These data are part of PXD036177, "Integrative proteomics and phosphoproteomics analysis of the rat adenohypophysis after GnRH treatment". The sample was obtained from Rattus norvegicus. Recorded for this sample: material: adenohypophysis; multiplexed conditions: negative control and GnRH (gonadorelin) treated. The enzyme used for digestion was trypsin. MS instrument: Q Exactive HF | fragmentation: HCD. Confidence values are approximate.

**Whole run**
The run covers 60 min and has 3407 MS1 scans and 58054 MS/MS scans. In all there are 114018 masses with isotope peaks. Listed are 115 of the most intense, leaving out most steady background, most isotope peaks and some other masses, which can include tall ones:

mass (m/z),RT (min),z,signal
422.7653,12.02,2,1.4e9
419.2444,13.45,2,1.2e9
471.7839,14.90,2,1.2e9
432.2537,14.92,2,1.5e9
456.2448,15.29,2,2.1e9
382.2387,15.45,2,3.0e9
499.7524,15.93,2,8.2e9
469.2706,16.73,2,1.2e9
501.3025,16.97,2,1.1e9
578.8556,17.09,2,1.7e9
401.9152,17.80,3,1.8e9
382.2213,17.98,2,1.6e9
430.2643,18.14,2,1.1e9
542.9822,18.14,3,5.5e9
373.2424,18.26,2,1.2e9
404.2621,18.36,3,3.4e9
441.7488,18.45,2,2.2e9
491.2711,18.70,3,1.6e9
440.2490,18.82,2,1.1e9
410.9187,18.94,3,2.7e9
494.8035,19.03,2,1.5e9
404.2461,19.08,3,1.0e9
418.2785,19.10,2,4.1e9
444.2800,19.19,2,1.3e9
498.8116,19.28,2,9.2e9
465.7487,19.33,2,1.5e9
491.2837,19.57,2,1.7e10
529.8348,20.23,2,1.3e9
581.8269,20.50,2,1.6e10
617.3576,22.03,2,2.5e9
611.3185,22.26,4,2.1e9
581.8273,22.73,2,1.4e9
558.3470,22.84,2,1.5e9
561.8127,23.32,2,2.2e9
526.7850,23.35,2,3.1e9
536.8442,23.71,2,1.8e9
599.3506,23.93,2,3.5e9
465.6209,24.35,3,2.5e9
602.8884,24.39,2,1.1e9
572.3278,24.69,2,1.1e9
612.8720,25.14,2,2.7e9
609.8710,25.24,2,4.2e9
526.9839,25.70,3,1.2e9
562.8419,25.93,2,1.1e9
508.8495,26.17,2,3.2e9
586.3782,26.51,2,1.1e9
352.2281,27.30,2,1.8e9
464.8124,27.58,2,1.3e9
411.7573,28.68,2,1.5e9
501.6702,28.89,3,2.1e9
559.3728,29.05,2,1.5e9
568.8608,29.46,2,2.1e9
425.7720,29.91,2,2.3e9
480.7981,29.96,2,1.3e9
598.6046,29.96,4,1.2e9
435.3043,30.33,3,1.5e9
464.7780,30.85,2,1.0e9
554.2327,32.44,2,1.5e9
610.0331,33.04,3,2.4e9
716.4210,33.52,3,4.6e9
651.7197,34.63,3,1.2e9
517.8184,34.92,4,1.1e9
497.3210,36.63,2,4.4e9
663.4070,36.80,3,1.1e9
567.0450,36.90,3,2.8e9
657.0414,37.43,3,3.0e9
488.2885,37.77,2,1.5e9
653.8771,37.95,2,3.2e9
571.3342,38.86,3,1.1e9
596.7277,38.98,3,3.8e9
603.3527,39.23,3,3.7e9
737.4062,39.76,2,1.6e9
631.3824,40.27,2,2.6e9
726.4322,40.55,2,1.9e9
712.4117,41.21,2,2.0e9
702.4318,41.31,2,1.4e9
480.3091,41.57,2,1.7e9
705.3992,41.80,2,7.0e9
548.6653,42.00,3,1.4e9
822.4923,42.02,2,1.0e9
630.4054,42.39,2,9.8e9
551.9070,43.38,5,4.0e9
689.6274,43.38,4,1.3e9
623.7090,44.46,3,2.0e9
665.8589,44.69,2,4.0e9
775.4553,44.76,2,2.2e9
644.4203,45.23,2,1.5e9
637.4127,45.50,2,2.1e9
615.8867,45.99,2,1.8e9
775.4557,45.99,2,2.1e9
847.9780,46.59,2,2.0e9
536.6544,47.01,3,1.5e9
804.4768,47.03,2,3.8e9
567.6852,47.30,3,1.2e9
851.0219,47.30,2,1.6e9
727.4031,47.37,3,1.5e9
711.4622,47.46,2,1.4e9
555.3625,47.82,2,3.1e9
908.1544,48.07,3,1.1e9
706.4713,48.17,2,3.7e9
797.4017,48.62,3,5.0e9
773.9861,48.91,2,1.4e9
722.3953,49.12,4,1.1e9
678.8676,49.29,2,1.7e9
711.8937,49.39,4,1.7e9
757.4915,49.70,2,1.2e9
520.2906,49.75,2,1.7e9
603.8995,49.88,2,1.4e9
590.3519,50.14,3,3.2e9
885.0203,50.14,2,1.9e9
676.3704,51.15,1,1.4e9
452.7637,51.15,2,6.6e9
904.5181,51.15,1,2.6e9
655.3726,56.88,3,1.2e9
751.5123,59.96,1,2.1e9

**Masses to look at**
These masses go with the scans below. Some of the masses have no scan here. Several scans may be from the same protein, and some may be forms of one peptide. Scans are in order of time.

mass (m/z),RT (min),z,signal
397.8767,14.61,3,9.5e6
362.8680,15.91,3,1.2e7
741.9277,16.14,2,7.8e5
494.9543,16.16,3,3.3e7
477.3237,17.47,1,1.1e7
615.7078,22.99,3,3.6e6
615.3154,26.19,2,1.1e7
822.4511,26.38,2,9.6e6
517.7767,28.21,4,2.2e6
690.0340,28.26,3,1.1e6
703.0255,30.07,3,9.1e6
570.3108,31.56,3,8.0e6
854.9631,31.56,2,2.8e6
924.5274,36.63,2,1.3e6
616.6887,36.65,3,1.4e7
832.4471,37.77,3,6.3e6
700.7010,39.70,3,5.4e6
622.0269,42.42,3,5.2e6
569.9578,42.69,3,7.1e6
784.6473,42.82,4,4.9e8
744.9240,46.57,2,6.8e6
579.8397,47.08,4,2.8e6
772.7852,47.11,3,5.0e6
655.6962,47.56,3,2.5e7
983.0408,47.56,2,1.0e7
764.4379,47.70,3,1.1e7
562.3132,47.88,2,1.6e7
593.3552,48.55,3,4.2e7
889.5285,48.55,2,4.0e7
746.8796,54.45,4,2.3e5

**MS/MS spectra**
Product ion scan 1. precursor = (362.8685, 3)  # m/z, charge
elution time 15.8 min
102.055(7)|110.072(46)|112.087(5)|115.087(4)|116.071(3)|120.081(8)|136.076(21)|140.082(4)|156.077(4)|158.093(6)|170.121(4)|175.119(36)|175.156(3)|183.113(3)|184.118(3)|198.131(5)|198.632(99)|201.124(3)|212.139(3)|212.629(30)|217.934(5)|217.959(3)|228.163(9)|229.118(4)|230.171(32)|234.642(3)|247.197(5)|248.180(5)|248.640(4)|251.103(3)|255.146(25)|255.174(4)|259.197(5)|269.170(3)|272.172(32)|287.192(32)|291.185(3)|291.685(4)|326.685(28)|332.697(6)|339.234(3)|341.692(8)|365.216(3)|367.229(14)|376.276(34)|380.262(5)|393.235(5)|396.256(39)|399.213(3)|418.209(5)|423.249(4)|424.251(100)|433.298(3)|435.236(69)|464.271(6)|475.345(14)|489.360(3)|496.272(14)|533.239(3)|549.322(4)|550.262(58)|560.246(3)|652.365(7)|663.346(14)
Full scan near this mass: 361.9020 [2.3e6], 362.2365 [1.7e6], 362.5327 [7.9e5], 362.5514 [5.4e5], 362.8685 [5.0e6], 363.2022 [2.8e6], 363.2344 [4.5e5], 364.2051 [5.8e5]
Top candidate: [TMT6plex]-GHLDYPR
Certainty: secure
Fragment annotation: 175.119 -> y1 +R | 272.172 -> y2 +P | 435.236 -> y3 +Y | 550.262 -> y4 +D | 663.346 -> y5 +L | 287.192 -> b1 +[TMT6plex]-G | 424.251 -> b2 +H | 212.629 -> b2²⁺ | 269.170 -> b3²⁺ +L | 652.365 -> b4 +D | 326.685 -> b4²⁺ | 158.093 -> y1-NH3 | 255.146 -> y2-NH3 | 418.209 -> y3-NH3 | 533.239 -> y4-NH3 | 399.213 -> b5-H2O²⁺ | 259.197 -> a1 | 396.256 -> a2 | 201.124 -> int. LD-CO | 229.118 -> int. LD | 110.072 -> immonium H | 112.087 -> immonium R-NH3 | 136.076 -> immonium Y | 230.171 -> cleaved tag

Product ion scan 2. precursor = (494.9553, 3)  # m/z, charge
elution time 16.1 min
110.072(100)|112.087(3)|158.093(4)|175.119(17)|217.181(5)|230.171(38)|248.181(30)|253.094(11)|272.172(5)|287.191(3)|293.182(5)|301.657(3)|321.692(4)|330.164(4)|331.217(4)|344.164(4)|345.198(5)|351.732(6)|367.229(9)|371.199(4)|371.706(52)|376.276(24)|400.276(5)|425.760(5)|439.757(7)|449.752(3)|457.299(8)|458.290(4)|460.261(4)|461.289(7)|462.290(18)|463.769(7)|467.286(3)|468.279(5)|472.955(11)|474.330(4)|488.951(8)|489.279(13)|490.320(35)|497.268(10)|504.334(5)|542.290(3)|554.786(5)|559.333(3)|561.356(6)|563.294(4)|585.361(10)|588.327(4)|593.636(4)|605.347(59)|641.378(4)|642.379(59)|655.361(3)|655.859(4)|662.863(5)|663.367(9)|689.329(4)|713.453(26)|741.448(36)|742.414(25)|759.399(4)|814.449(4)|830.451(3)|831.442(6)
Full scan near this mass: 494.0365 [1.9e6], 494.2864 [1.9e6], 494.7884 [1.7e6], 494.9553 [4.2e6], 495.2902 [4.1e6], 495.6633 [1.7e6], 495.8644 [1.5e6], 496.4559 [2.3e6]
Top candidate: [TMT6plex]-GLGQGVHDNK[TMT6plex]
Certainty: secure
Fragment annotation: 376.276 -> y1 +K[TMT6plex] | 490.320 -> y2 +N | 605.347 -> y3 +D | 371.706 -> y4²⁺ +H | 449.752 -> y6²⁺ +GV | 542.290 -> y8²⁺ +GQ | 287.191 -> b1 +[TMT6plex]-G | 400.276 -> b2 +L | 457.299 -> b3 +G | 585.361 -> b4 +Q | 642.379 -> b5 +G | 741.448 -> b6 +V | 439.757 -> b7²⁺ +H | 497.268 -> b8²⁺ +D | 713.453 -> a6 | 488.951 -> precursor-H2O³⁺ | 489.279 -> precursor-NH3³⁺ | 253.094 -> int. HD | 110.072 -> immonium H | 230.171 -> cleaved tag

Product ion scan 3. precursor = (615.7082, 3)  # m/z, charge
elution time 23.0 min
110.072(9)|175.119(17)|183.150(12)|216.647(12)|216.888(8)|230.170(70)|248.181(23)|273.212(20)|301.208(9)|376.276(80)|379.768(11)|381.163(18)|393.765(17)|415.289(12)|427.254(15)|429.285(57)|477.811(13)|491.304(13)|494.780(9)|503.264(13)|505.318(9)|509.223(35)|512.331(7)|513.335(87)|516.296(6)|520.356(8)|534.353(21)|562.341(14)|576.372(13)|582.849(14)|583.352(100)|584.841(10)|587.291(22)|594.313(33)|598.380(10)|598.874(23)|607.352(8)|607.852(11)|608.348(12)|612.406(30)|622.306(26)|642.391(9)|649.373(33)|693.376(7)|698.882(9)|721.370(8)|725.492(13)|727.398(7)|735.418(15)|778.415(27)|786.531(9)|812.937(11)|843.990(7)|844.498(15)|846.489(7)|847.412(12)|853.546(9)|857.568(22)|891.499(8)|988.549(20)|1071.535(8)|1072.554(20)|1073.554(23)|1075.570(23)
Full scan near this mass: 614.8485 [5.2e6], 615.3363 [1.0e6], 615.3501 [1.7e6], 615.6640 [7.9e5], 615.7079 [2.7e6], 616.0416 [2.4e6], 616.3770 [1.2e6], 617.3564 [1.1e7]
Top candidate: [TMT6plex]-K[TMT6plex]AGAAPIESADK[TMT6plex]
Certainty: secure
Fragment annotation: 376.276 -> y1 +K[TMT6plex] | 491.304 -> y2 +D | 562.341 -> y3 +A | 649.373 -> y4 +S | 778.415 -> y5 +E | 891.499 -> y6 +I | 988.549 -> y7 +P | 494.780 -> y7²⁺ | 786.531 -> b4 | 393.765 -> b4²⁺ | 857.568 -> b5 +A | 429.285 -> b5²⁺ | 477.811 -> b6²⁺ +P | 534.353 -> b7²⁺ +I | 598.874 -> b8²⁺ +E | 642.391 -> b9²⁺ +S | 735.418 -> b11²⁺ +AD | 230.170 -> cleaved tag

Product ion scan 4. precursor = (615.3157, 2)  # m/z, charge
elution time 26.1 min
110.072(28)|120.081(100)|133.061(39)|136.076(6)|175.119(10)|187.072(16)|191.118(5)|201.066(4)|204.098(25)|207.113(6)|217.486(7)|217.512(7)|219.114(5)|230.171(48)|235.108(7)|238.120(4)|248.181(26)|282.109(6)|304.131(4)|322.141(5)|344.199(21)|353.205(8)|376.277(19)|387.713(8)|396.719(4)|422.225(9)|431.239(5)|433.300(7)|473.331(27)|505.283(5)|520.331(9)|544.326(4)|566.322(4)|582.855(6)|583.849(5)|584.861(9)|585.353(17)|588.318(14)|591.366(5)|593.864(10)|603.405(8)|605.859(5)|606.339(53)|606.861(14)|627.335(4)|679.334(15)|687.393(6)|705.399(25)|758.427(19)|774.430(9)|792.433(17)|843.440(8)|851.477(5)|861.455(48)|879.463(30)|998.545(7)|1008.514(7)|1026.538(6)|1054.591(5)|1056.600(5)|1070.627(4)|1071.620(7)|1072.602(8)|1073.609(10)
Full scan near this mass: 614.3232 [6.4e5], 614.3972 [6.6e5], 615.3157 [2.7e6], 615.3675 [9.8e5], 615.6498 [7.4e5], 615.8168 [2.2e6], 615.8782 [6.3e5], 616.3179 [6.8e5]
Top candidate: [TMT6plex]-SSTTVSSFAN
Certainty: secure
Fragment annotation: 133.061 -> y1 +N | 204.098 -> y2 +A | 505.283 -> b3 +[TMT6plex]-SST | 705.399 -> b5 +TV | 792.433 -> b6 +S | 879.463 -> b7 +S | 1026.538 -> b8 +F | 187.072 -> y2-NH3 | 588.318 -> b4-H2O | 687.393 -> b5-H2O | 861.455 -> b7-H2O | 1008.514 -> b8-H2O | 998.545 -> a8 | 191.118 -> int. FA-CO | 207.113 -> int. SF-CO | 219.114 -> int. FA | 235.108 -> int. SF | 304.131 -> int. SSF-H2O | 322.141 -> int. SSF | 120.081 -> immonium F | 230.171 -> cleaved tag

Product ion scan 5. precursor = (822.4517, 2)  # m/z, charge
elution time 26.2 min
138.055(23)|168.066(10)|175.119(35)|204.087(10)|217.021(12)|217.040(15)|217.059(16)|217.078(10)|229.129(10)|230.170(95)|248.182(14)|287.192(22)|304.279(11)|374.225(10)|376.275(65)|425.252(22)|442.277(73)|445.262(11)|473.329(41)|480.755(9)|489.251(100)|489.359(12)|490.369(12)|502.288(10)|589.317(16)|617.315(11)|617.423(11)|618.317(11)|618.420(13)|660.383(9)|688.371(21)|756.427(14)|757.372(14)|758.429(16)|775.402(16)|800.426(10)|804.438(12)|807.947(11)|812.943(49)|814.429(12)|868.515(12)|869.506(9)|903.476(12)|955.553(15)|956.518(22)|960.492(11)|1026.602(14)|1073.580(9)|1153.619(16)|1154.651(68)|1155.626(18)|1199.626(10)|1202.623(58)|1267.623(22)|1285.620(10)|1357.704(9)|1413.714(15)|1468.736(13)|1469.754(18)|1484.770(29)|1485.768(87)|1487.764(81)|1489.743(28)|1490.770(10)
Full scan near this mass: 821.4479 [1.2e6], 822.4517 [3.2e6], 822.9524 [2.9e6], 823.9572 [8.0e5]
Top candidate: [TMT6plex]-GGTGSVSGAGLEPVAR
Certainty: secure
Fragment annotation: 175.119 -> y1 +R | 442.277 -> y4 +PVA | 956.518 -> y10 | 1199.626 -> y13 +GSV | 1357.704 -> y15 +GT | 287.192 -> b1 +[TMT6plex]-G | 445.262 -> b3 +GT | 502.288 -> b4 +G | 589.317 -> b5 +S | 688.371 -> b6 +V | 775.402 -> b7 +S | 903.476 -> b9 +GA | 960.492 -> b10 +G | 1073.580 -> b11 +L | 1202.623 -> b12 +E | 229.129 -> y2-NH3 | 425.252 -> y4-NH3 | 814.429 -> b8-H2O | 230.170 -> cleaved tag

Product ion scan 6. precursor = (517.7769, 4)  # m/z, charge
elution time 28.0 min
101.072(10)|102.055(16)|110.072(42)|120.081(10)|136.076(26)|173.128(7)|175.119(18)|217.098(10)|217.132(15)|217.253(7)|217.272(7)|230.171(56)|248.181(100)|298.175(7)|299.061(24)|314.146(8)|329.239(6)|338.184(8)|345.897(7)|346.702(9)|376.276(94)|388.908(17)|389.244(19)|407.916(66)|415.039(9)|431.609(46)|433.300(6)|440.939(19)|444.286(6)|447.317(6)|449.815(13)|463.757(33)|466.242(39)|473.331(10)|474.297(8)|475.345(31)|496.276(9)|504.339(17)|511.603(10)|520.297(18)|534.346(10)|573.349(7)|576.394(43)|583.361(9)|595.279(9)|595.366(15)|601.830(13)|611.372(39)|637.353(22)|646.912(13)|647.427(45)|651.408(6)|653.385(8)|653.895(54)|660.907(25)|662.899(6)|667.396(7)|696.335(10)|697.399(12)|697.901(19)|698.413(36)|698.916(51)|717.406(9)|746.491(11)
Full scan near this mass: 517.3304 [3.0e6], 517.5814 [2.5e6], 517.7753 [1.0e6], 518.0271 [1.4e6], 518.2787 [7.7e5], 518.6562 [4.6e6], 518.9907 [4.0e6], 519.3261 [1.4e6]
Top candidate: [TMT6plex]-HEVPPHIYAVTEGAYR
Certainty: secure
Fragment annotation: 175.119 -> y1 +R | 338.184 -> y2 +Y | 466.242 -> y4 +GA | 595.279 -> y5 +E | 696.335 -> y6 +T | 496.276 -> b2 +[TMT6plex]-HE | 298.175 -> b3²⁺ +V | 346.702 -> b4²⁺ +P | 463.757 -> b6²⁺ +PH | 520.297 -> b7²⁺ +I | 601.830 -> b8²⁺ +Y | 637.353 -> b9²⁺ +A | 102.055 -> immonium E | 110.072 -> immonium H | 136.076 -> immonium Y | 230.171 -> cleaved tag

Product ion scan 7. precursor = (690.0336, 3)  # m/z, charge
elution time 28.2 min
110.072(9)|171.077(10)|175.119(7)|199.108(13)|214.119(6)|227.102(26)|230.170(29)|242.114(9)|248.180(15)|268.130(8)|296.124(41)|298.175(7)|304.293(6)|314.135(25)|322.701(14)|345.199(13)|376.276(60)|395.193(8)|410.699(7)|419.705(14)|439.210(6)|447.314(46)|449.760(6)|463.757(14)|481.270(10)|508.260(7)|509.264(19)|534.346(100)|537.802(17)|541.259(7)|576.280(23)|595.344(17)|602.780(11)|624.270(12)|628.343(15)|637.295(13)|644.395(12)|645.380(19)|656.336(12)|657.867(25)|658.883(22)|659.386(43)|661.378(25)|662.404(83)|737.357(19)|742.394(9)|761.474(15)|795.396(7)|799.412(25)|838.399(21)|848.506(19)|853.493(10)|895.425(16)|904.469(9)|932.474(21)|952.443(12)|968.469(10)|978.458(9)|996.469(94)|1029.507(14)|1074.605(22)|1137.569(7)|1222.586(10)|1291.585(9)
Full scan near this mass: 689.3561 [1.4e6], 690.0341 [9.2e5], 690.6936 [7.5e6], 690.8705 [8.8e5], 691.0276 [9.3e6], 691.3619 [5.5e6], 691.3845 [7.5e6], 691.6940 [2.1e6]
The same neutral mass as scan 6, at another charge and at about the same time. The peaks in common include scan 6's b3²⁺, b6²⁺ and y1.
Top candidate: [TMT6plex]-HEVPPHIYAVTEGAYR
Certainty: probable
Fragment annotation: 175.119 -> y1 +R | 795.396 -> y7 | 1029.507 -> y9 +YA | 595.344 -> b3 +[TMT6plex]-HEV | 298.175 -> b3²⁺ | 463.757 -> b6²⁺ +PPH | 628.343 -> b9-H2O²⁺ | 110.072 -> immonium H | 230.170 -> cleaved tag
Probably mixed in: [TMT6plex]-SC[Carbamidomethyl]M[Oxidation]LTGTPESVQSAK[TMT6plex]/3 at m/z 690.69, with 376.276 -> y1 | 447.314 -> y2 | 534.346 -> y3 | 624.270 -> b3 | 662.404 -> y4 | 737.357 -> b4 | 761.474 -> y5 | 838.399 -> b5 | 848.506 -> y6 | 895.425 -> b6 | 996.469 -> b7 | 1074.605 -> y8

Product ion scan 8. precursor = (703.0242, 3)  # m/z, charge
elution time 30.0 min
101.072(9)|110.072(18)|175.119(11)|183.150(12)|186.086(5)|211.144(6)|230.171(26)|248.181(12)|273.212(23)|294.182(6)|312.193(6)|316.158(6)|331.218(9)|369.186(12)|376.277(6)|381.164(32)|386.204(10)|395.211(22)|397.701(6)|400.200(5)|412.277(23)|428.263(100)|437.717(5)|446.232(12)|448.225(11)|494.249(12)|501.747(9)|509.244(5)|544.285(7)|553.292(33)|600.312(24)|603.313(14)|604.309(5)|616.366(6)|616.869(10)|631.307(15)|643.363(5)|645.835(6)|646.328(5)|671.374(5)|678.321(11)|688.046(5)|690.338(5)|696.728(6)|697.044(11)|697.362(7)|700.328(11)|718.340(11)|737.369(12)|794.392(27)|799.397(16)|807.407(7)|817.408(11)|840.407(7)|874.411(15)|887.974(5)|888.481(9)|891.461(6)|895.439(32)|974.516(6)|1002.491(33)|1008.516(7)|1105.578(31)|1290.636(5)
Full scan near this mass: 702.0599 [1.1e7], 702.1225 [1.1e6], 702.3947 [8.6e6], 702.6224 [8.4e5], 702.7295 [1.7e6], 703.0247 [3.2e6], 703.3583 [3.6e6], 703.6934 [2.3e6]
Top candidate: [TMT6plex]-C[Trioxidation]LHSVGQPLTGHGDPVGR
Certainty: probable
Fragment annotation: 175.119 -> y1 +R | 428.263 -> y4 +PVG | 600.312 -> y6 +GD | 737.369 -> y7 +H | 369.186 -> y7²⁺ | 794.392 -> y8 +G | 397.701 -> y8²⁺ | 895.439 -> y9 +T | 448.225 -> y9²⁺ | 1008.516 -> y10 +L | 1105.578 -> y11 +P | 553.292 -> y11²⁺ | 645.835 -> y13²⁺ +GQ | 807.407 -> y16²⁺ +HSV | 381.164 -> b1 +[TMT6plex]-C[Trioxidation] | 494.249 -> b2 +L | 631.307 -> b3 +H | 316.158 -> b3²⁺ | 718.340 -> b4 +S | 817.408 -> b5 +V | 437.717 -> b6²⁺ +G | 1002.491 -> b7 +Q | 501.747 -> b7²⁺ | 840.407 -> b14²⁺ | 544.285 -> y11-H2O²⁺ | 700.328 -> b4-H2O | 799.397 -> b5-H2O | 400.200 -> b5-H2O²⁺ | 603.313 -> a3 | 183.150 -> int. PL-CO | 186.086 -> int. GQ | 211.144 -> int. PL | 294.182 -> int. PLT-H2O | 312.193 -> int. PLT | 101.072 -> immonium Q | 110.072 -> immonium H | 230.171 -> cleaved tag

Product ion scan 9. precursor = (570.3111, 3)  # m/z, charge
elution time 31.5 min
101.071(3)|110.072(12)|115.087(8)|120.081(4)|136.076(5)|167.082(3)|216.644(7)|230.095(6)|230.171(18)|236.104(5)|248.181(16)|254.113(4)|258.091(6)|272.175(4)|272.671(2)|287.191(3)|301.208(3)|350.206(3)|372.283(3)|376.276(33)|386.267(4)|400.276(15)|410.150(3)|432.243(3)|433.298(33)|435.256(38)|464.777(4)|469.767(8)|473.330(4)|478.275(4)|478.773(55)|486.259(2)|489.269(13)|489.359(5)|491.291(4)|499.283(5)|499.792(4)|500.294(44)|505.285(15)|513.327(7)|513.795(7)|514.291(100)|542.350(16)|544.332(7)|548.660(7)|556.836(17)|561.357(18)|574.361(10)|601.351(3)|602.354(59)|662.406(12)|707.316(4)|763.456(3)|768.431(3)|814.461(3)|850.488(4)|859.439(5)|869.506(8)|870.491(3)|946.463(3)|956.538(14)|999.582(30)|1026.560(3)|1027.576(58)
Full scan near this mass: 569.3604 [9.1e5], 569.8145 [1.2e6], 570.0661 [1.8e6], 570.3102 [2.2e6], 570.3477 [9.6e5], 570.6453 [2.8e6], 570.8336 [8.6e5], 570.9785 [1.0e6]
Top candidate: [TMT6plex]-AMGLPC[Carbamidomethyl]STTQGK[TMT6plex]
Certainty: secure
Fragment annotation: 376.276 -> y1 +K[TMT6plex] | 433.298 -> y2 +G | 561.357 -> y3 +Q | 662.406 -> y4 +T | 763.456 -> y5 +T | 850.488 -> y6 +S | 301.208 -> b1 +[TMT6plex]-A | 489.269 -> b3 +MG | 602.354 -> b4 +L | 859.439 -> b6 +PC[Carbamidomethyl] | 946.463 -> b7 +S | 544.332 -> y3-NH3 | 272.671 -> y3-NH3²⁺ | 574.361 -> a4 | 101.071 -> immonium Q | 230.171 -> cleaved tag

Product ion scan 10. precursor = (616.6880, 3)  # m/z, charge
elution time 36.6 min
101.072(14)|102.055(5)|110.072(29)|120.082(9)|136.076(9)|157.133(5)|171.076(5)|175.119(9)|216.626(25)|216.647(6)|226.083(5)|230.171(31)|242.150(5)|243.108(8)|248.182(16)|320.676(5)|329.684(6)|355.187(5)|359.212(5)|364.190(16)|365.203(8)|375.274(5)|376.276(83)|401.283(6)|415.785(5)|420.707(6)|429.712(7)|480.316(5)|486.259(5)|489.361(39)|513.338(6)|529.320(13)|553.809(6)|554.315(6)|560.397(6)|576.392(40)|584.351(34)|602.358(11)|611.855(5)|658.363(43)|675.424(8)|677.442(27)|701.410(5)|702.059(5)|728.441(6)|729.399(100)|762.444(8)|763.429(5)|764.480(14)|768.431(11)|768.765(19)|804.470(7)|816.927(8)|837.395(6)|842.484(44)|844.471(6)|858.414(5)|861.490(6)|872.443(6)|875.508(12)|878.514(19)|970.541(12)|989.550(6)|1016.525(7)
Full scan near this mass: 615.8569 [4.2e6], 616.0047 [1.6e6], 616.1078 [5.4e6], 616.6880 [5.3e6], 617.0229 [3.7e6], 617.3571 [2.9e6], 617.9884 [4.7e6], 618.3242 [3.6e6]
Top candidate: [TMT6plex]-EAVEAIQNSTSIK[TMT6plex]
Certainty: secure
Fragment annotation: 376.276 -> y1 +K[TMT6plex] | 489.361 -> y2 +I | 576.392 -> y3 +S | 677.442 -> y4 +T | 764.480 -> y5 +S | 878.514 -> y6 +N | 359.212 -> b1 +[TMT6plex]-E | 529.320 -> b3 +AV | 658.363 -> b4 +E | 729.399 -> b5 +A | 842.484 -> b6 +I | 970.541 -> b7 +Q | 861.490 -> y6-NH3 | 989.550 -> y7-NH3 | 242.150 -> int. IQ | 243.108 -> int. QN | 101.072 -> immonium Q | 102.055 -> immonium E | 230.171 -> cleaved tag

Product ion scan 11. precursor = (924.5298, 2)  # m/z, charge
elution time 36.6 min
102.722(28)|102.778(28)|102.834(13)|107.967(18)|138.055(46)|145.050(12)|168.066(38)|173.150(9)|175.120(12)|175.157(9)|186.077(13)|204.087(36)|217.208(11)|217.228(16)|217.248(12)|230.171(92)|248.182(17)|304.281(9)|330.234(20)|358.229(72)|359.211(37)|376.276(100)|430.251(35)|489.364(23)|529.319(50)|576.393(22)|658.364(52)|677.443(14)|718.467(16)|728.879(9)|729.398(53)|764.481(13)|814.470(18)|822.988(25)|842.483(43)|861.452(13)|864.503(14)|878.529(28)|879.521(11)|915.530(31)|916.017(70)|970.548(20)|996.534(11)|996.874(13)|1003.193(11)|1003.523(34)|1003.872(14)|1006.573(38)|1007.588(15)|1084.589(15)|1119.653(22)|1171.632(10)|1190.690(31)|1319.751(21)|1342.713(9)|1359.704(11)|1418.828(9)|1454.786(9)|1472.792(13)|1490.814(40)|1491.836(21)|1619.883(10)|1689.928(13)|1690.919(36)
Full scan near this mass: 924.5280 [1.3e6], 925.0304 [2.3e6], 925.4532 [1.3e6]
The same neutral mass as scan 10, at another charge and at about the same time. The peaks in common include scan 10's b6, b7, y1, y2, y3, y4, y5 and y6.
Top candidate: [TMT6plex]-EAVEAIQNSTSIK[TMT6plex]
Certainty: secure
Fragment annotation: 376.276 -> y1 +K[TMT6plex] | 489.364 -> y2 +I | 576.393 -> y3 +S | 677.443 -> y4 +T | 764.481 -> y5 +S | 878.529 -> y6 +N | 1006.573 -> y7 +Q | 1119.653 -> y8 +I | 1190.690 -> y9 +A | 1319.751 -> y10 +E | 1418.828 -> y11 +V | 359.211 -> b1 +[TMT6plex]-E | 430.251 -> b2 +A | 529.319 -> b3 +V | 658.364 -> b4 +E | 729.398 -> b5 +A | 842.483 -> b6 +I | 970.548 -> b7 +Q | 1084.589 -> b8 +N | 1171.632 -> b9 +S | 1359.704 -> b11 +TS | 1472.792 -> b12 +I | 1454.786 -> b12-H2O | 915.530 -> precursor-H2O²⁺ | 916.017 -> precursor-NH3²⁺ | 230.171 -> cleaved tag

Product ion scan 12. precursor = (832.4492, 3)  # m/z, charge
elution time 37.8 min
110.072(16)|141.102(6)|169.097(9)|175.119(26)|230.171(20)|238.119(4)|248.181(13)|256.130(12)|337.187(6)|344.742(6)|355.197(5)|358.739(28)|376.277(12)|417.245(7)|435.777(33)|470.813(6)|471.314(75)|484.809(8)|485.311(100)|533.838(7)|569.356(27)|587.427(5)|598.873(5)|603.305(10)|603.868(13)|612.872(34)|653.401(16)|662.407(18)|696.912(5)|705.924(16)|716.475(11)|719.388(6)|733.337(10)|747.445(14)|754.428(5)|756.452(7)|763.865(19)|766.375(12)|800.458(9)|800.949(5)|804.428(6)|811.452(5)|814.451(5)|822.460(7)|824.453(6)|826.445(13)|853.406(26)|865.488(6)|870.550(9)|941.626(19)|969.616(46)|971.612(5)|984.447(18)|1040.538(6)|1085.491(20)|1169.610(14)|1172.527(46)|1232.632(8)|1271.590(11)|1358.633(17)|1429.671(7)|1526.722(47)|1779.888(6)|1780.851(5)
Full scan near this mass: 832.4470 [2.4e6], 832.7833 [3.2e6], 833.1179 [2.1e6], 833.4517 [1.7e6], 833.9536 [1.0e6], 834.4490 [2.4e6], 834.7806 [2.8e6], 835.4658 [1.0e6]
Top candidate: [TMT6plex]-K[TMT6plex]EPGVPASVSTMSYGELER
Certainty: secure
Fragment annotation: 175.119 -> y1 +R | 417.245 -> y3 +LE | 603.305 -> y5 +GE | 766.375 -> y6 +Y | 853.406 -> y7 +S | 984.447 -> y8 +M | 1085.491 -> y9 +T | 1172.527 -> y10 +S | 1271.590 -> y11 +V | 1358.633 -> y12 +S | 1429.671 -> y13 +A | 1526.722 -> y14 +P | 763.865 -> y14²⁺ | 587.427 -> b1 +[TMT6plex]-K[TMT6plex] | 716.475 -> b2 +E | 358.739 -> b2²⁺ | 870.550 -> b4 +PG | 435.777 -> b4²⁺ | 969.616 -> b5 +V | 485.311 -> b5²⁺ | 533.838 -> b6²⁺ +P | 569.356 -> b7²⁺ +A | 612.872 -> b8²⁺ +S | 662.407 -> b9²⁺ +V | 705.924 -> b10²⁺ +S | 756.452 -> b11²⁺ +T | 865.488 -> b13²⁺ +MS | 603.868 -> b8-H2O²⁺ | 653.401 -> b9-H2O²⁺ | 696.912 -> b10-H2O²⁺ | 747.445 -> b11-H2O²⁺ | 941.626 -> a5 | 826.445 -> precursor-H2O³⁺ | 141.102 -> int. PA-CO | 169.097 -> int. PA | 238.119 -> int. PAS-H2O | 256.130 -> int. PAS | 355.197 -> int. VPAS | 230.171 -> cleaved tag

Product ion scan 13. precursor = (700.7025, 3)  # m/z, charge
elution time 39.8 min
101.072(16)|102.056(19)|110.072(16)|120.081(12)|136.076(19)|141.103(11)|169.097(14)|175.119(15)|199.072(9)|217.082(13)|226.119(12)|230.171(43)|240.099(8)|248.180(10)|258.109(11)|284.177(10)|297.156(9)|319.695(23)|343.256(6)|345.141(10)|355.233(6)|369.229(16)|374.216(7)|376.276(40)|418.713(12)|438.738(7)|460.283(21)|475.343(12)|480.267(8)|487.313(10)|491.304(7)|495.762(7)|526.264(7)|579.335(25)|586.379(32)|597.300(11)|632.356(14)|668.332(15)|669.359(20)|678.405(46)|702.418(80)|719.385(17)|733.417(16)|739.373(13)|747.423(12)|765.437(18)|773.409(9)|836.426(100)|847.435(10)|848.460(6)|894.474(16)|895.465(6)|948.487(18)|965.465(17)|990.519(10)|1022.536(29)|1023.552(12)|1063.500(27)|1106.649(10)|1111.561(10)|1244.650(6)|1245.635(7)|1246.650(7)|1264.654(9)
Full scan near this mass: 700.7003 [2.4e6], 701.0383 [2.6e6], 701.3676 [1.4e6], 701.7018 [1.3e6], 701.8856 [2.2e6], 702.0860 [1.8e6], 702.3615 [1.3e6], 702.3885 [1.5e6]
Top candidate: [TMT6plex]-YSVVSEQLEPAAASTYR
Certainty: secure
Fragment annotation: 175.119 -> y1 +R | 526.264 -> y4 +STY | 597.300 -> y5 +A | 668.332 -> y6 +A | 739.373 -> y7 +A | 836.426 -> y8 +P | 418.713 -> y8²⁺ | 965.465 -> y9 +E | 480.267 -> b2 +[TMT6plex]-YS | 579.335 -> b3 +V | 678.405 -> b4 +V | 765.437 -> b5 +S | 894.474 -> b6 +E | 1022.536 -> b7 +Q | 1264.654 -> b9 +LE | 747.423 -> b5-H2O | 1246.650 -> b9-H2O | 345.141 -> int. SEQ | 101.072 -> immonium Q | 102.056 -> immonium E | 136.076 -> immonium Y | 230.171 -> cleaved tag

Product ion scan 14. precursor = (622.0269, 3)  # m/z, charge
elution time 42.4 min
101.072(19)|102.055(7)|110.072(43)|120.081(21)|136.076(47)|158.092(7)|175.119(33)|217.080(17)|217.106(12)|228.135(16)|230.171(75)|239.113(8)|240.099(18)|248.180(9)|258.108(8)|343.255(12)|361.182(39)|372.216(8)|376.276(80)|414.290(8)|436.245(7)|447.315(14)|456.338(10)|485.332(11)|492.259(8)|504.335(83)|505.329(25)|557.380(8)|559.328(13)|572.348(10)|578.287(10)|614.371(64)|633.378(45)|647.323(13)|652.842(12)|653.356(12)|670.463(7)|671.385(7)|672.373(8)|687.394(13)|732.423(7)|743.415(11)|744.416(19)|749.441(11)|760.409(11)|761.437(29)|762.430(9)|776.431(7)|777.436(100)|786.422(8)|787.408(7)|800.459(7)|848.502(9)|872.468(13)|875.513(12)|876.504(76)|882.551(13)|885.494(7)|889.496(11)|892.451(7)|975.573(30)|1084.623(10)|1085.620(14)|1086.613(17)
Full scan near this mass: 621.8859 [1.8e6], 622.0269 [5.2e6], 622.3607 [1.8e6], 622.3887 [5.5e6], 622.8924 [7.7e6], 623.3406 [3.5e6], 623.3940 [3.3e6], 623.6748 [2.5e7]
Top candidate: [TMT6plex]-ALAEYVVQQEGAK[TMT6plex]
Certainty: secure
Fragment annotation: 376.276 -> y1 +K[TMT6plex] | 447.315 -> y2 +A | 504.335 -> y3 +G | 633.378 -> y4 +E | 761.437 -> y5 +Q | 889.496 -> y6 +Q | 414.290 -> b2 +[TMT6plex]-AL | 485.332 -> b3 +A | 614.371 -> b4 +E | 777.436 -> b5 +Y | 876.504 -> b6 +V | 975.573 -> b7 +V | 744.416 -> y5-NH3 | 372.216 -> y5-H2O²⁺ | 872.468 -> y6-NH3 | 436.245 -> y6-H2O²⁺ | 1085.620 -> b8-H2O | 1086.613 -> b8-NH3 | 749.441 -> a5 | 228.135 -> int. VQ | 240.099 -> int. QE-H2O | 258.108 -> int. QE | 101.072 -> immonium Q | 102.055 -> immonium E | 136.076 -> immonium Y | 230.171 -> cleaved tag

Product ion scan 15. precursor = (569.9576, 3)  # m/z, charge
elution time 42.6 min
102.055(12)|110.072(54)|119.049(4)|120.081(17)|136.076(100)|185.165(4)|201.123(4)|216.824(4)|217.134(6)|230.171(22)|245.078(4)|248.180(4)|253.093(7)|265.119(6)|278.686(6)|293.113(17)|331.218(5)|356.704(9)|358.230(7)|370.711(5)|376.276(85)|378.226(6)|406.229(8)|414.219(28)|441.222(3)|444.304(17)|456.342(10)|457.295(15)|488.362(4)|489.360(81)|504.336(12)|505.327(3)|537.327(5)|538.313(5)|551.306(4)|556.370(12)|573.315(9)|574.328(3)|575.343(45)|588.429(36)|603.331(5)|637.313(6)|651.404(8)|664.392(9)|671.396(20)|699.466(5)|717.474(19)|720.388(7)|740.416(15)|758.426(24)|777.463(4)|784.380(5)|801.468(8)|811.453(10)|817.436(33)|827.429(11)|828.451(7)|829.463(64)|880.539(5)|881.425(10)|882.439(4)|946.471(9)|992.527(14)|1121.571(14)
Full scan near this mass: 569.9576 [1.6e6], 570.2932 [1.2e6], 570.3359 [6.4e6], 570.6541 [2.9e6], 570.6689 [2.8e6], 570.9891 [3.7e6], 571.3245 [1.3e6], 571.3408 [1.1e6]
Top candidate: [TMT6plex]-TIMHDPFAM[Oxidation]RPF
Certainty: probable
Close rivals: [TMT6plex]-TIMHDPFAMRP[Oxidation]F, outside chance
Localization is not certain.
Fragment annotation for the leading candidate: 637.313 -> y5 | 784.380 -> y6 +F | 441.222 -> y7²⁺ +P | 331.218 -> b1 +[TMT6plex]-T | 444.304 -> b2 +I | 575.343 -> b3 +M | 356.704 -> b4²⁺ +H | 827.429 -> b5 +D | 414.219 -> b5²⁺ | 573.315 -> y5-CH4SO | 720.388 -> y6-CH4SO | 817.436 -> y7-CH4SO | 110.072 -> immonium H | 120.081 -> immonium F | 230.171 -> cleaved tag

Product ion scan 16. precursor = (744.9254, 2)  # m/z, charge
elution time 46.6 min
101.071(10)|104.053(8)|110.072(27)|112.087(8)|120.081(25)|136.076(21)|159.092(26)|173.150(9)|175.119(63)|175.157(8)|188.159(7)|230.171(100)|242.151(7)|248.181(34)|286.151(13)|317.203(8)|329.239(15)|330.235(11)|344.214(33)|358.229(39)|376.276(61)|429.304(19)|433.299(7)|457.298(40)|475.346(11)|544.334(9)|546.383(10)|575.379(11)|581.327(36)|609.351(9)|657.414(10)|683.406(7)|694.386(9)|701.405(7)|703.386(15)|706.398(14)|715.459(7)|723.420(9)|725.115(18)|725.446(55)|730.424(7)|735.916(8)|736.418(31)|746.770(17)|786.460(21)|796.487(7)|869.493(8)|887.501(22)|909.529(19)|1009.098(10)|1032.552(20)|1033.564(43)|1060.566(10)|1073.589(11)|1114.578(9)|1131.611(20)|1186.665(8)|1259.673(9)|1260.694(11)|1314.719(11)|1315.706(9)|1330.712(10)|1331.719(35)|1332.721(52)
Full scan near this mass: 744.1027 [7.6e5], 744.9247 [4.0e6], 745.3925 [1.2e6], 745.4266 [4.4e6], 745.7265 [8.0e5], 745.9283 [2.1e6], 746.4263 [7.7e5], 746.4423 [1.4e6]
Top candidate: [TMT6plex]-QVSLETWLQR
Certainty: secure
Fragment annotation: 175.119 -> y1 +R | 703.386 -> y5 | 1032.552 -> y8 +SLE | 1131.611 -> y9 +V | 358.229 -> b1 +[TMT6plex]-Q | 457.298 -> b2 +V | 544.334 -> b3 +S | 657.414 -> b4 +L | 786.460 -> b5 +E | 887.501 -> b6 +T | 1073.589 -> b7 +W | 1186.665 -> b8 +L | 1314.719 -> b9 +Q | 286.151 -> y2-NH3 | 1114.578 -> y9-NH3 | 869.493 -> b6-H2O | 330.235 -> a1 | 429.304 -> a2 | 735.916 -> precursor-H2O²⁺ | 736.418 -> precursor-NH3²⁺ | 101.071 -> immonium Q | 112.087 -> immonium R-NH3 | 159.092 -> immonium W | 230.171 -> cleaved tag

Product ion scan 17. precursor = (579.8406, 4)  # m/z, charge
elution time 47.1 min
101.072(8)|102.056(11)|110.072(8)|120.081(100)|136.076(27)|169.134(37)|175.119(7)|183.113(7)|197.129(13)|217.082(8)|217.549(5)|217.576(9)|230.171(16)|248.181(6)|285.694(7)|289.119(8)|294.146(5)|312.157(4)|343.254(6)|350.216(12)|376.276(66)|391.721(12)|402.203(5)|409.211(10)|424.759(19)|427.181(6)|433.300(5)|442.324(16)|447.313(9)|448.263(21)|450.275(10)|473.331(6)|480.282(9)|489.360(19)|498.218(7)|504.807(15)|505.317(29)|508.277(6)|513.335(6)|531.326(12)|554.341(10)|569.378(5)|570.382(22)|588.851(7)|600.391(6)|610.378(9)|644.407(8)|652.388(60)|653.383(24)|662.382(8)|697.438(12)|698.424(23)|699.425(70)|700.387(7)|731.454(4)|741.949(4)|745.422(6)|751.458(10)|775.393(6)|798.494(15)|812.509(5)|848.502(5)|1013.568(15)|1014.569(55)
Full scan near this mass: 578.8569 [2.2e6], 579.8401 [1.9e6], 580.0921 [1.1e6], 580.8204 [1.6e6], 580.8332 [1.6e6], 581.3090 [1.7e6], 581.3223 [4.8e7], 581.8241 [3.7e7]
Top candidate: [TMT6plex]-TLSHNLLVSEVYNQLK[TMT6plex]
Certainty: secure
Fragment annotation: 376.276 -> y1 +K[TMT6plex] | 489.360 -> y2 +L | 731.454 -> y4 +NQ | 391.721 -> b5²⁺ | 448.263 -> b6²⁺ +L | 504.807 -> b7²⁺ +L | 554.341 -> b8²⁺ +V | 662.382 -> b10²⁺ +SE | 600.391 -> y3-NH3 | 588.851 -> b9-H2O²⁺ | 101.072 -> immonium Q | 102.056 -> immonium E | 110.072 -> immonium H | 136.076 -> immonium Y | 230.171 -> cleaved tag

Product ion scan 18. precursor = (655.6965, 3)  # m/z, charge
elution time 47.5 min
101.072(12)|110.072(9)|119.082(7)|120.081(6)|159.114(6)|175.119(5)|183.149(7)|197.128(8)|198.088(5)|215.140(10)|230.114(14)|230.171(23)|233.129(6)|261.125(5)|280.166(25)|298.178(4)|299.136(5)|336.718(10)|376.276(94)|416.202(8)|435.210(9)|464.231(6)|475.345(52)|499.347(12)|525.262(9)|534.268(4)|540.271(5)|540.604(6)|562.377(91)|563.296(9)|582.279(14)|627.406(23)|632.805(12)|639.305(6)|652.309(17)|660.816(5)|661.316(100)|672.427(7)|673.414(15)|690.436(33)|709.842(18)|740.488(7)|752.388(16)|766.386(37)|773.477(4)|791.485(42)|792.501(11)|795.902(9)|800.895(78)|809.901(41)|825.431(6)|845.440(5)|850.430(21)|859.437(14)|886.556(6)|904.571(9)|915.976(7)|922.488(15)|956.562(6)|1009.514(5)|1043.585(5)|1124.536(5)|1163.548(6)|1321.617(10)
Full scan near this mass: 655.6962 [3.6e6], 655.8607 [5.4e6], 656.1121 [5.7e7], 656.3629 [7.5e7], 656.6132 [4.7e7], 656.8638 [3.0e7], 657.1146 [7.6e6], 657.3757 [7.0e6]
Top candidate: [TMT6plex]-IGVQLTDSPYVVASMR
Certainty: secure
Fragment annotation: 175.119 -> y1 +R | 464.231 -> y4 +ASM | 563.296 -> y5 +V | 825.431 -> y7 +YV | 922.488 -> y8 +P | 1009.514 -> y9 +S | 1124.536 -> y10 +D | 499.347 -> b3 +[TMT6plex]-IGV | 627.406 -> b4 +Q | 740.488 -> b5 +L | 956.562 -> b7 +TD | 1043.585 -> b8 +S | 661.316 -> y12-NH3²⁺ | 101.072 -> immonium Q | 230.171 -> cleaved tag
Probably mixed in: [TMT6plex]-REEEEFNTGPLSVLTQSVK[TMT6plex]/4 at m/z 656.11, with 376.276 -> y1 | 475.345 -> y2 | 562.377 -> y3 | 690.436 -> y4 | 791.485 -> y5 | 904.571 -> y6 | 1163.548 -> b7 | 1321.617 -> b9

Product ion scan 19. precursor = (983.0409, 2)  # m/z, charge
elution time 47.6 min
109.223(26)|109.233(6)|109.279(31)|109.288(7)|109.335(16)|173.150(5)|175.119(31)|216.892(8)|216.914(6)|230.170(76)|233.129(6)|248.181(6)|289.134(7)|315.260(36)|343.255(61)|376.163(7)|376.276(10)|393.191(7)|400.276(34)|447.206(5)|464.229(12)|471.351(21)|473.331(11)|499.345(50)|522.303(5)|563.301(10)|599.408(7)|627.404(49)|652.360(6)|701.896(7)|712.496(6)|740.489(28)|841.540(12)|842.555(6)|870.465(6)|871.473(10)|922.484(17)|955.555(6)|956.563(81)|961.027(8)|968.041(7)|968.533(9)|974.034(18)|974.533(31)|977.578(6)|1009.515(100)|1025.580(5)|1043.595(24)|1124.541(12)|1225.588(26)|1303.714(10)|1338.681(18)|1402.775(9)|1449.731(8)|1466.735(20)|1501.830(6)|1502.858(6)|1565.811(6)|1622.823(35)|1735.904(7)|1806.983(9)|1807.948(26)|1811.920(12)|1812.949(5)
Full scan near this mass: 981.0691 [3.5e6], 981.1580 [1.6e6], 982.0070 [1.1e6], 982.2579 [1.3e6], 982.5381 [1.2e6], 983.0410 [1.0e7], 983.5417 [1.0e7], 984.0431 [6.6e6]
The same neutral mass as scan 18, at another charge and at about the same time. Shared peaks include scan 18's b7, b8, y1, y4, y5, y8, y9 and y10.
Top candidate: [TMT6plex]-IGVQLTDSPYVVASMR
Certainty: secure
Fragment annotation: 175.119 -> y1 +R | 393.191 -> y3 +SM | 464.229 -> y4 +A | 563.301 -> y5 +V | 922.484 -> y8 +PYV | 1009.515 -> y9 +S | 1124.541 -> y10 +D | 1225.588 -> y11 +T | 1338.681 -> y12 +L | 1466.735 -> y13 +Q | 1565.811 -> y14 +V | 1622.823 -> y15 +G | 343.255 -> b1 +[TMT6plex]-I | 400.276 -> b2 +G | 499.345 -> b3 +V | 627.404 -> b4 +Q | 740.489 -> b5 +L | 841.540 -> b6 +T | 956.563 -> b7 +D | 1043.595 -> b8 +S | 1303.714 -> b10 +PY | 1402.775 -> b11 +V | 289.134 -> y2-NH3 | 376.163 -> y3-NH3 | 447.206 -> y4-NH3 | 1025.580 -> b8-H2O | 315.260 -> a1 | 471.351 -> a3 | 599.408 -> a4 | 712.496 -> a5 | 974.034 -> precursor-H2O²⁺ | 974.533 -> precursor-NH3²⁺ | 230.170 -> cleaved tag

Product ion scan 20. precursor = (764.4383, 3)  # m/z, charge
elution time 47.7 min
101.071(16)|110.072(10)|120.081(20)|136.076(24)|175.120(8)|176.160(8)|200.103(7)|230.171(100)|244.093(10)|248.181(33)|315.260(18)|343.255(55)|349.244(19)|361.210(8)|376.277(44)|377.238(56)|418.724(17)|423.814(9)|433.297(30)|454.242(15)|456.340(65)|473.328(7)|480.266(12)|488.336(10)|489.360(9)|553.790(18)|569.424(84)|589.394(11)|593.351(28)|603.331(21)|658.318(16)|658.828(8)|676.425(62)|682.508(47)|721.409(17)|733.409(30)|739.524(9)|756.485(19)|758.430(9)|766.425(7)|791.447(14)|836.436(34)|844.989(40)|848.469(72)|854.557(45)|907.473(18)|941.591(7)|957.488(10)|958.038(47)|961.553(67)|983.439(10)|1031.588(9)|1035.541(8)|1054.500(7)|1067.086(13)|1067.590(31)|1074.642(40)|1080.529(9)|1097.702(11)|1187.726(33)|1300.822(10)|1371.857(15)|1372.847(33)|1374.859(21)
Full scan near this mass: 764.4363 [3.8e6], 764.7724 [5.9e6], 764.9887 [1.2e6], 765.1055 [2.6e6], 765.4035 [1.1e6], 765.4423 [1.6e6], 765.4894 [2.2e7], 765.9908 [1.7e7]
Top candidate: [TMT6plex]-FPEPQEMVEELK[TMT6plex]K[TMT6plex]
Certainty: secure
Fragment annotation: 376.277 -> y1 +K[TMT6plex] | 423.814 -> y3²⁺ +LK[TMT6plex] | 488.336 -> y4²⁺ +E | 844.989 -> y10²⁺ | 958.038 -> y12²⁺ +PE | 377.238 -> b1 +[TMT6plex]-F | 603.331 -> b3 +PE | 957.488 -> b6 +PQE | 349.244 -> a1 | 758.430 -> precursor-H2O³⁺ | 101.071 -> immonium Q | 120.081 -> immonium F | 230.171 -> cleaved tag

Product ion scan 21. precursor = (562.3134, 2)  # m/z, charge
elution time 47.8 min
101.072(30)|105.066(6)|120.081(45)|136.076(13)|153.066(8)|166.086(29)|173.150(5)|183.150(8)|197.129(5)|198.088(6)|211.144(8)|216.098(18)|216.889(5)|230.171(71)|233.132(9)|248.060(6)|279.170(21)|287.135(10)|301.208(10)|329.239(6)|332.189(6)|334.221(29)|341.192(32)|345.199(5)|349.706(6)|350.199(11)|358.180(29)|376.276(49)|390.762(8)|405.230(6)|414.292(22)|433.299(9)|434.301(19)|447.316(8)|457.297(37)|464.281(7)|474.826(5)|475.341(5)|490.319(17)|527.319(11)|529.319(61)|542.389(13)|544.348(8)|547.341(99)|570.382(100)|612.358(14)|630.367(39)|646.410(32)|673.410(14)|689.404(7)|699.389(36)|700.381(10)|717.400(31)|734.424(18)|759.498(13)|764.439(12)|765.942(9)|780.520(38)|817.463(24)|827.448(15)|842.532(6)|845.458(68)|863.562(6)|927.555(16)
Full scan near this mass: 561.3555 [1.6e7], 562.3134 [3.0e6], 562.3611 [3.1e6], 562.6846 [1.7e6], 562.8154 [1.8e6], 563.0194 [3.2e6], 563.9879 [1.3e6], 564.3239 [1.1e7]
Top candidate: [TMT6plex]-AIDTSQLF
Certainty: secure
Fragment annotation: 166.086 -> y1 +F | 279.170 -> y2 +L | 301.208 -> b1 +[TMT6plex]-A | 414.292 -> b2 +I | 529.319 -> b3 +D | 630.367 -> b4 +T | 717.400 -> b5 +S | 845.458 -> b6 +Q | 612.358 -> b4-H2O | 699.389 -> b5-H2O | 827.448 -> b6-H2O | 689.404 -> a5 | 817.463 -> a6 | 101.072 -> immonium Q | 120.081 -> immonium F | 230.171 -> cleaved tag

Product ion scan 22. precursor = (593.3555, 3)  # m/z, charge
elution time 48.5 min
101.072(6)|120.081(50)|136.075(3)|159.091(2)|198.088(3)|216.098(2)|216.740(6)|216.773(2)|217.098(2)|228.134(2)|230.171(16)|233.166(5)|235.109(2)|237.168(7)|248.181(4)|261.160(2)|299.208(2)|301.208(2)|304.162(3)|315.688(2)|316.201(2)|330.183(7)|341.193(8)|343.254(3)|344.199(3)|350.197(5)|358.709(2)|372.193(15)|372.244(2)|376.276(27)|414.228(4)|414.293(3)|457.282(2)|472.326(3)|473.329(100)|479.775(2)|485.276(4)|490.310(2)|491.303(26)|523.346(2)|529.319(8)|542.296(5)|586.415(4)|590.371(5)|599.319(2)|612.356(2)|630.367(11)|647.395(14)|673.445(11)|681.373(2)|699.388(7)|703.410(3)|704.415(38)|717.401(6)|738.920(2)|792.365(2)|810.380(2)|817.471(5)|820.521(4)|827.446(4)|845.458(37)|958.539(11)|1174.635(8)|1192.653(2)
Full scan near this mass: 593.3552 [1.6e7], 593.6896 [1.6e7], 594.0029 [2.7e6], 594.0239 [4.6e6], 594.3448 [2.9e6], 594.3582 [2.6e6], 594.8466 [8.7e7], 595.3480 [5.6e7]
Relative to scan 21, the neutral mass is about 654.43 Da heavier. The peaks in common include that scan's b1, b2, b3, b4, b5 and b6. Shifted by that mass: that scan's y1 to 820.521 (y5 here).
Top candidate: [TMT6plex]-AIDTSQLFSIPK[TMT6plex]
Certainty: secure
Fragment annotation: 376.276 -> y1 +K[TMT6plex] | 473.329 -> y2 +P | 237.168 -> y2²⁺ | 586.415 -> y3 +I | 673.445 -> y4 +S | 820.521 -> y5 +F | 301.208 -> b1 +[TMT6plex]-A | 414.293 -> b2 +I | 529.319 -> b3 +D | 630.367 -> b4 +T | 717.401 -> b5 +S | 845.458 -> b6 +Q | 958.539 -> b7 +L | 1192.653 -> b9 +FS | 612.356 -> b4-H2O | 699.388 -> b5-H2O | 827.446 -> b6-H2O | 1174.635 -> b9-H2O | 198.088 -> int. SQ-H2O | 216.098 -> int. SQ | 217.098 -> int. FS-H2O | 233.166 -> int. LF-CO | 235.109 -> int. FS | 261.160 -> int. LF | 101.072 -> immonium Q | 120.081 -> immonium F | 230.171 -> cleaved tag

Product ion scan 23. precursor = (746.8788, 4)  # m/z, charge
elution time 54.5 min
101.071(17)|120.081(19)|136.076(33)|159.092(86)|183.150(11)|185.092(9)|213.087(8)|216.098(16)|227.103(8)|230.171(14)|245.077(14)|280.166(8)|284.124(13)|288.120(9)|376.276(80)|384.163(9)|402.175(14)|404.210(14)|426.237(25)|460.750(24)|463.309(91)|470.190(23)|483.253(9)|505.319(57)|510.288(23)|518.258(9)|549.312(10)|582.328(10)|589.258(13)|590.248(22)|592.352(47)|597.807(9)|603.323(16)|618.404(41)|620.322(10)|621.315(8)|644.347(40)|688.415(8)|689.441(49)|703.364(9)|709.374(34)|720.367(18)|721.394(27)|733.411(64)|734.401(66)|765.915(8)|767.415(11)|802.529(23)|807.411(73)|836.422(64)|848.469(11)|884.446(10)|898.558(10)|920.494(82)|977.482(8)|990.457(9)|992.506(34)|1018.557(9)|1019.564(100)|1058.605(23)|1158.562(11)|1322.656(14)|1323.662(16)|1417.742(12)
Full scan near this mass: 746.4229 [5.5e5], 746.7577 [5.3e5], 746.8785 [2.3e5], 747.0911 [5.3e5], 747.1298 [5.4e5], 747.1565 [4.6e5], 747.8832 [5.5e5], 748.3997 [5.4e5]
Top candidate: [TMT6plex]-QC[Carbamidomethyl]PIM[Oxidation]DPAWEAPEGVPIDAIIFGGR
Certainty: favoured
Close rivals: [TMT6plex]-NK[TMT6plex]YEC[Carbamidomethyl]EIQASRQHC[Carbamidomethyl]ESEK[TMT6plex] selected as M+1, outside chance
The fragments do not clearly separate these candidates.
Fragment annotation for the leading candidate: 549.312 -> y5 | 848.469 -> y8 +DAI | 1058.605 -> y10 +PI | 518.258 -> b2 +[TMT6plex]-QC[Carbamidomethyl] | 990.457 -> b6 | 1158.562 -> b8 +PA | 101.071 -> immonium Q | 120.081 -> immonium F | 159.092 -> immonium W | 230.171 -> cleaved tag

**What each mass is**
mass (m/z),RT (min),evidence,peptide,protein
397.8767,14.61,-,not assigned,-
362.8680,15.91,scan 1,[TMT6plex]-GHLDYPR,Man2a1
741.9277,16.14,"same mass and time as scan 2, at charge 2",[TMT6plex]-GLGQGVHDNK[TMT6plex],Man2a1
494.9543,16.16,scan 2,[TMT6plex]-GLGQGVHDNK[TMT6plex],Man2a1
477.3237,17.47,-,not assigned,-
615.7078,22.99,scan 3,[TMT6plex]-K[TMT6plex]AGAAPIESADK[TMT6plex],Selenoh
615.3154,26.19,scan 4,[TMT6plex]-SSTTVSSFAN,Cul4b
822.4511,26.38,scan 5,[TMT6plex]-GGTGSVSGAGLEPVAR,Pkp3
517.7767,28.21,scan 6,[TMT6plex]-HEVPPHIYAVTEGAYR,Myh14
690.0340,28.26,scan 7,[TMT6plex]-HEVPPHIYAVTEGAYR,Myh14
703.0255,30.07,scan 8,[TMT6plex]-C[Trioxidation]LHSVGQPLTGHGDPVGR,Pck2
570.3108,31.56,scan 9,[TMT6plex]-AMGLPC[Carbamidomethyl]STTQGK[TMT6plex],Man2a1
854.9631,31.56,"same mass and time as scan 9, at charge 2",[TMT6plex]-AMGLPC[Carbamidomethyl]STTQGK[TMT6plex],Man2a1
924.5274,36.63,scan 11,[TMT6plex]-EAVEAIQNSTSIK[TMT6plex],Cul4b
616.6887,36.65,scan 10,[TMT6plex]-EAVEAIQNSTSIK[TMT6plex],Cul4b
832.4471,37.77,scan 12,[TMT6plex]-K[TMT6plex]EPGVPASVSTMSYGELER,Myh14
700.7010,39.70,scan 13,[TMT6plex]-YSVVSEQLEPAAASTYR,Pkp3
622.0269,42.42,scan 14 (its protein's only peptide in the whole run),[TMT6plex]-ALAEYVVQQEGAK[TMT6plex],Far1 (rests on one peptide)
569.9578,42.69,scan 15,[TMT6plex]-TIMHDPFAM[Oxidation]RPF (site uncertain),Pck2
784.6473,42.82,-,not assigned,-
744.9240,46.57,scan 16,[TMT6plex]-QVSLETWLQR,Stat5b (or a close relative)
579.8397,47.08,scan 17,[TMT6plex]-TLSHNLLVSEVYNQLK[TMT6plex],Cul4b
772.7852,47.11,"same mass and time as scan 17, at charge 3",[TMT6plex]-TLSHNLLVSEVYNQLK[TMT6plex],Cul4b
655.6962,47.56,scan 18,[TMT6plex]-IGVQLTDSPYVVASMR,Pck2
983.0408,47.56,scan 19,[TMT6plex]-IGVQLTDSPYVVASMR,Pck2
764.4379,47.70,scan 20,[TMT6plex]-FPEPQEMVEELK[TMT6plex]K[TMT6plex],Selenoh
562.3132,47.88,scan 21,[TMT6plex]-AIDTSQLF,Pck2
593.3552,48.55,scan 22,[TMT6plex]-AIDTSQLFSIPK[TMT6plex],Pck2
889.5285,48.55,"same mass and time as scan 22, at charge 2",[TMT6plex]-AIDTSQLFSIPK[TMT6plex],Pck2
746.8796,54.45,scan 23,[TMT6plex]-QC[Carbamidomethyl]PIM[Oxidation]DPAWEAPEGVPIDAIIFGGR (uncertain),"Pck2, if the peptide is right"

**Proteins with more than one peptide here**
- Scans 1, 2 and 9: 3 peptides of Alpha-mannosidase 2 (Man2a1, P28494). These scans cover residues 29-35, 966-975 and 1087-1098 of its 1148 residues.
- Scans 3 and 20: 2 peptides of Selenoprotein H (Selenoh, A0A0G2K8K5). These scans cover residues 9-20 and 100-112 of its 115 residues.
- Scans 4, 10, 11 and 17: 3 peptides of Cullin-4B (Cul4b, A6JMK5). These scans cover residues 237-246, 280-292 and 921-936 of its 971 residues.
- Scans 5 and 13: 2 peptides of Plakophilin-3 (Pkp3, D3ZJ50). These scans cover residues 220-236 and 287-302 of its 822 residues.
- Scans 6, 7 and 12: 2 peptides of Myosin heavy chain 14 (Myh14, F1LNF0). These scans cover residues 177-192 and 235-253 of its 2013 residues.
- Scans 8, 15, 18, 19, 21 and 22: 5 peptides of Phosphoenolpyruvate carboxykinase [GTP], mitochondrial (Pck2, F1LQJ7). These scans cover residues 201-216, 237-254, 519-530 and 616-627 of its 667 residues. Scan 23 may belong here too.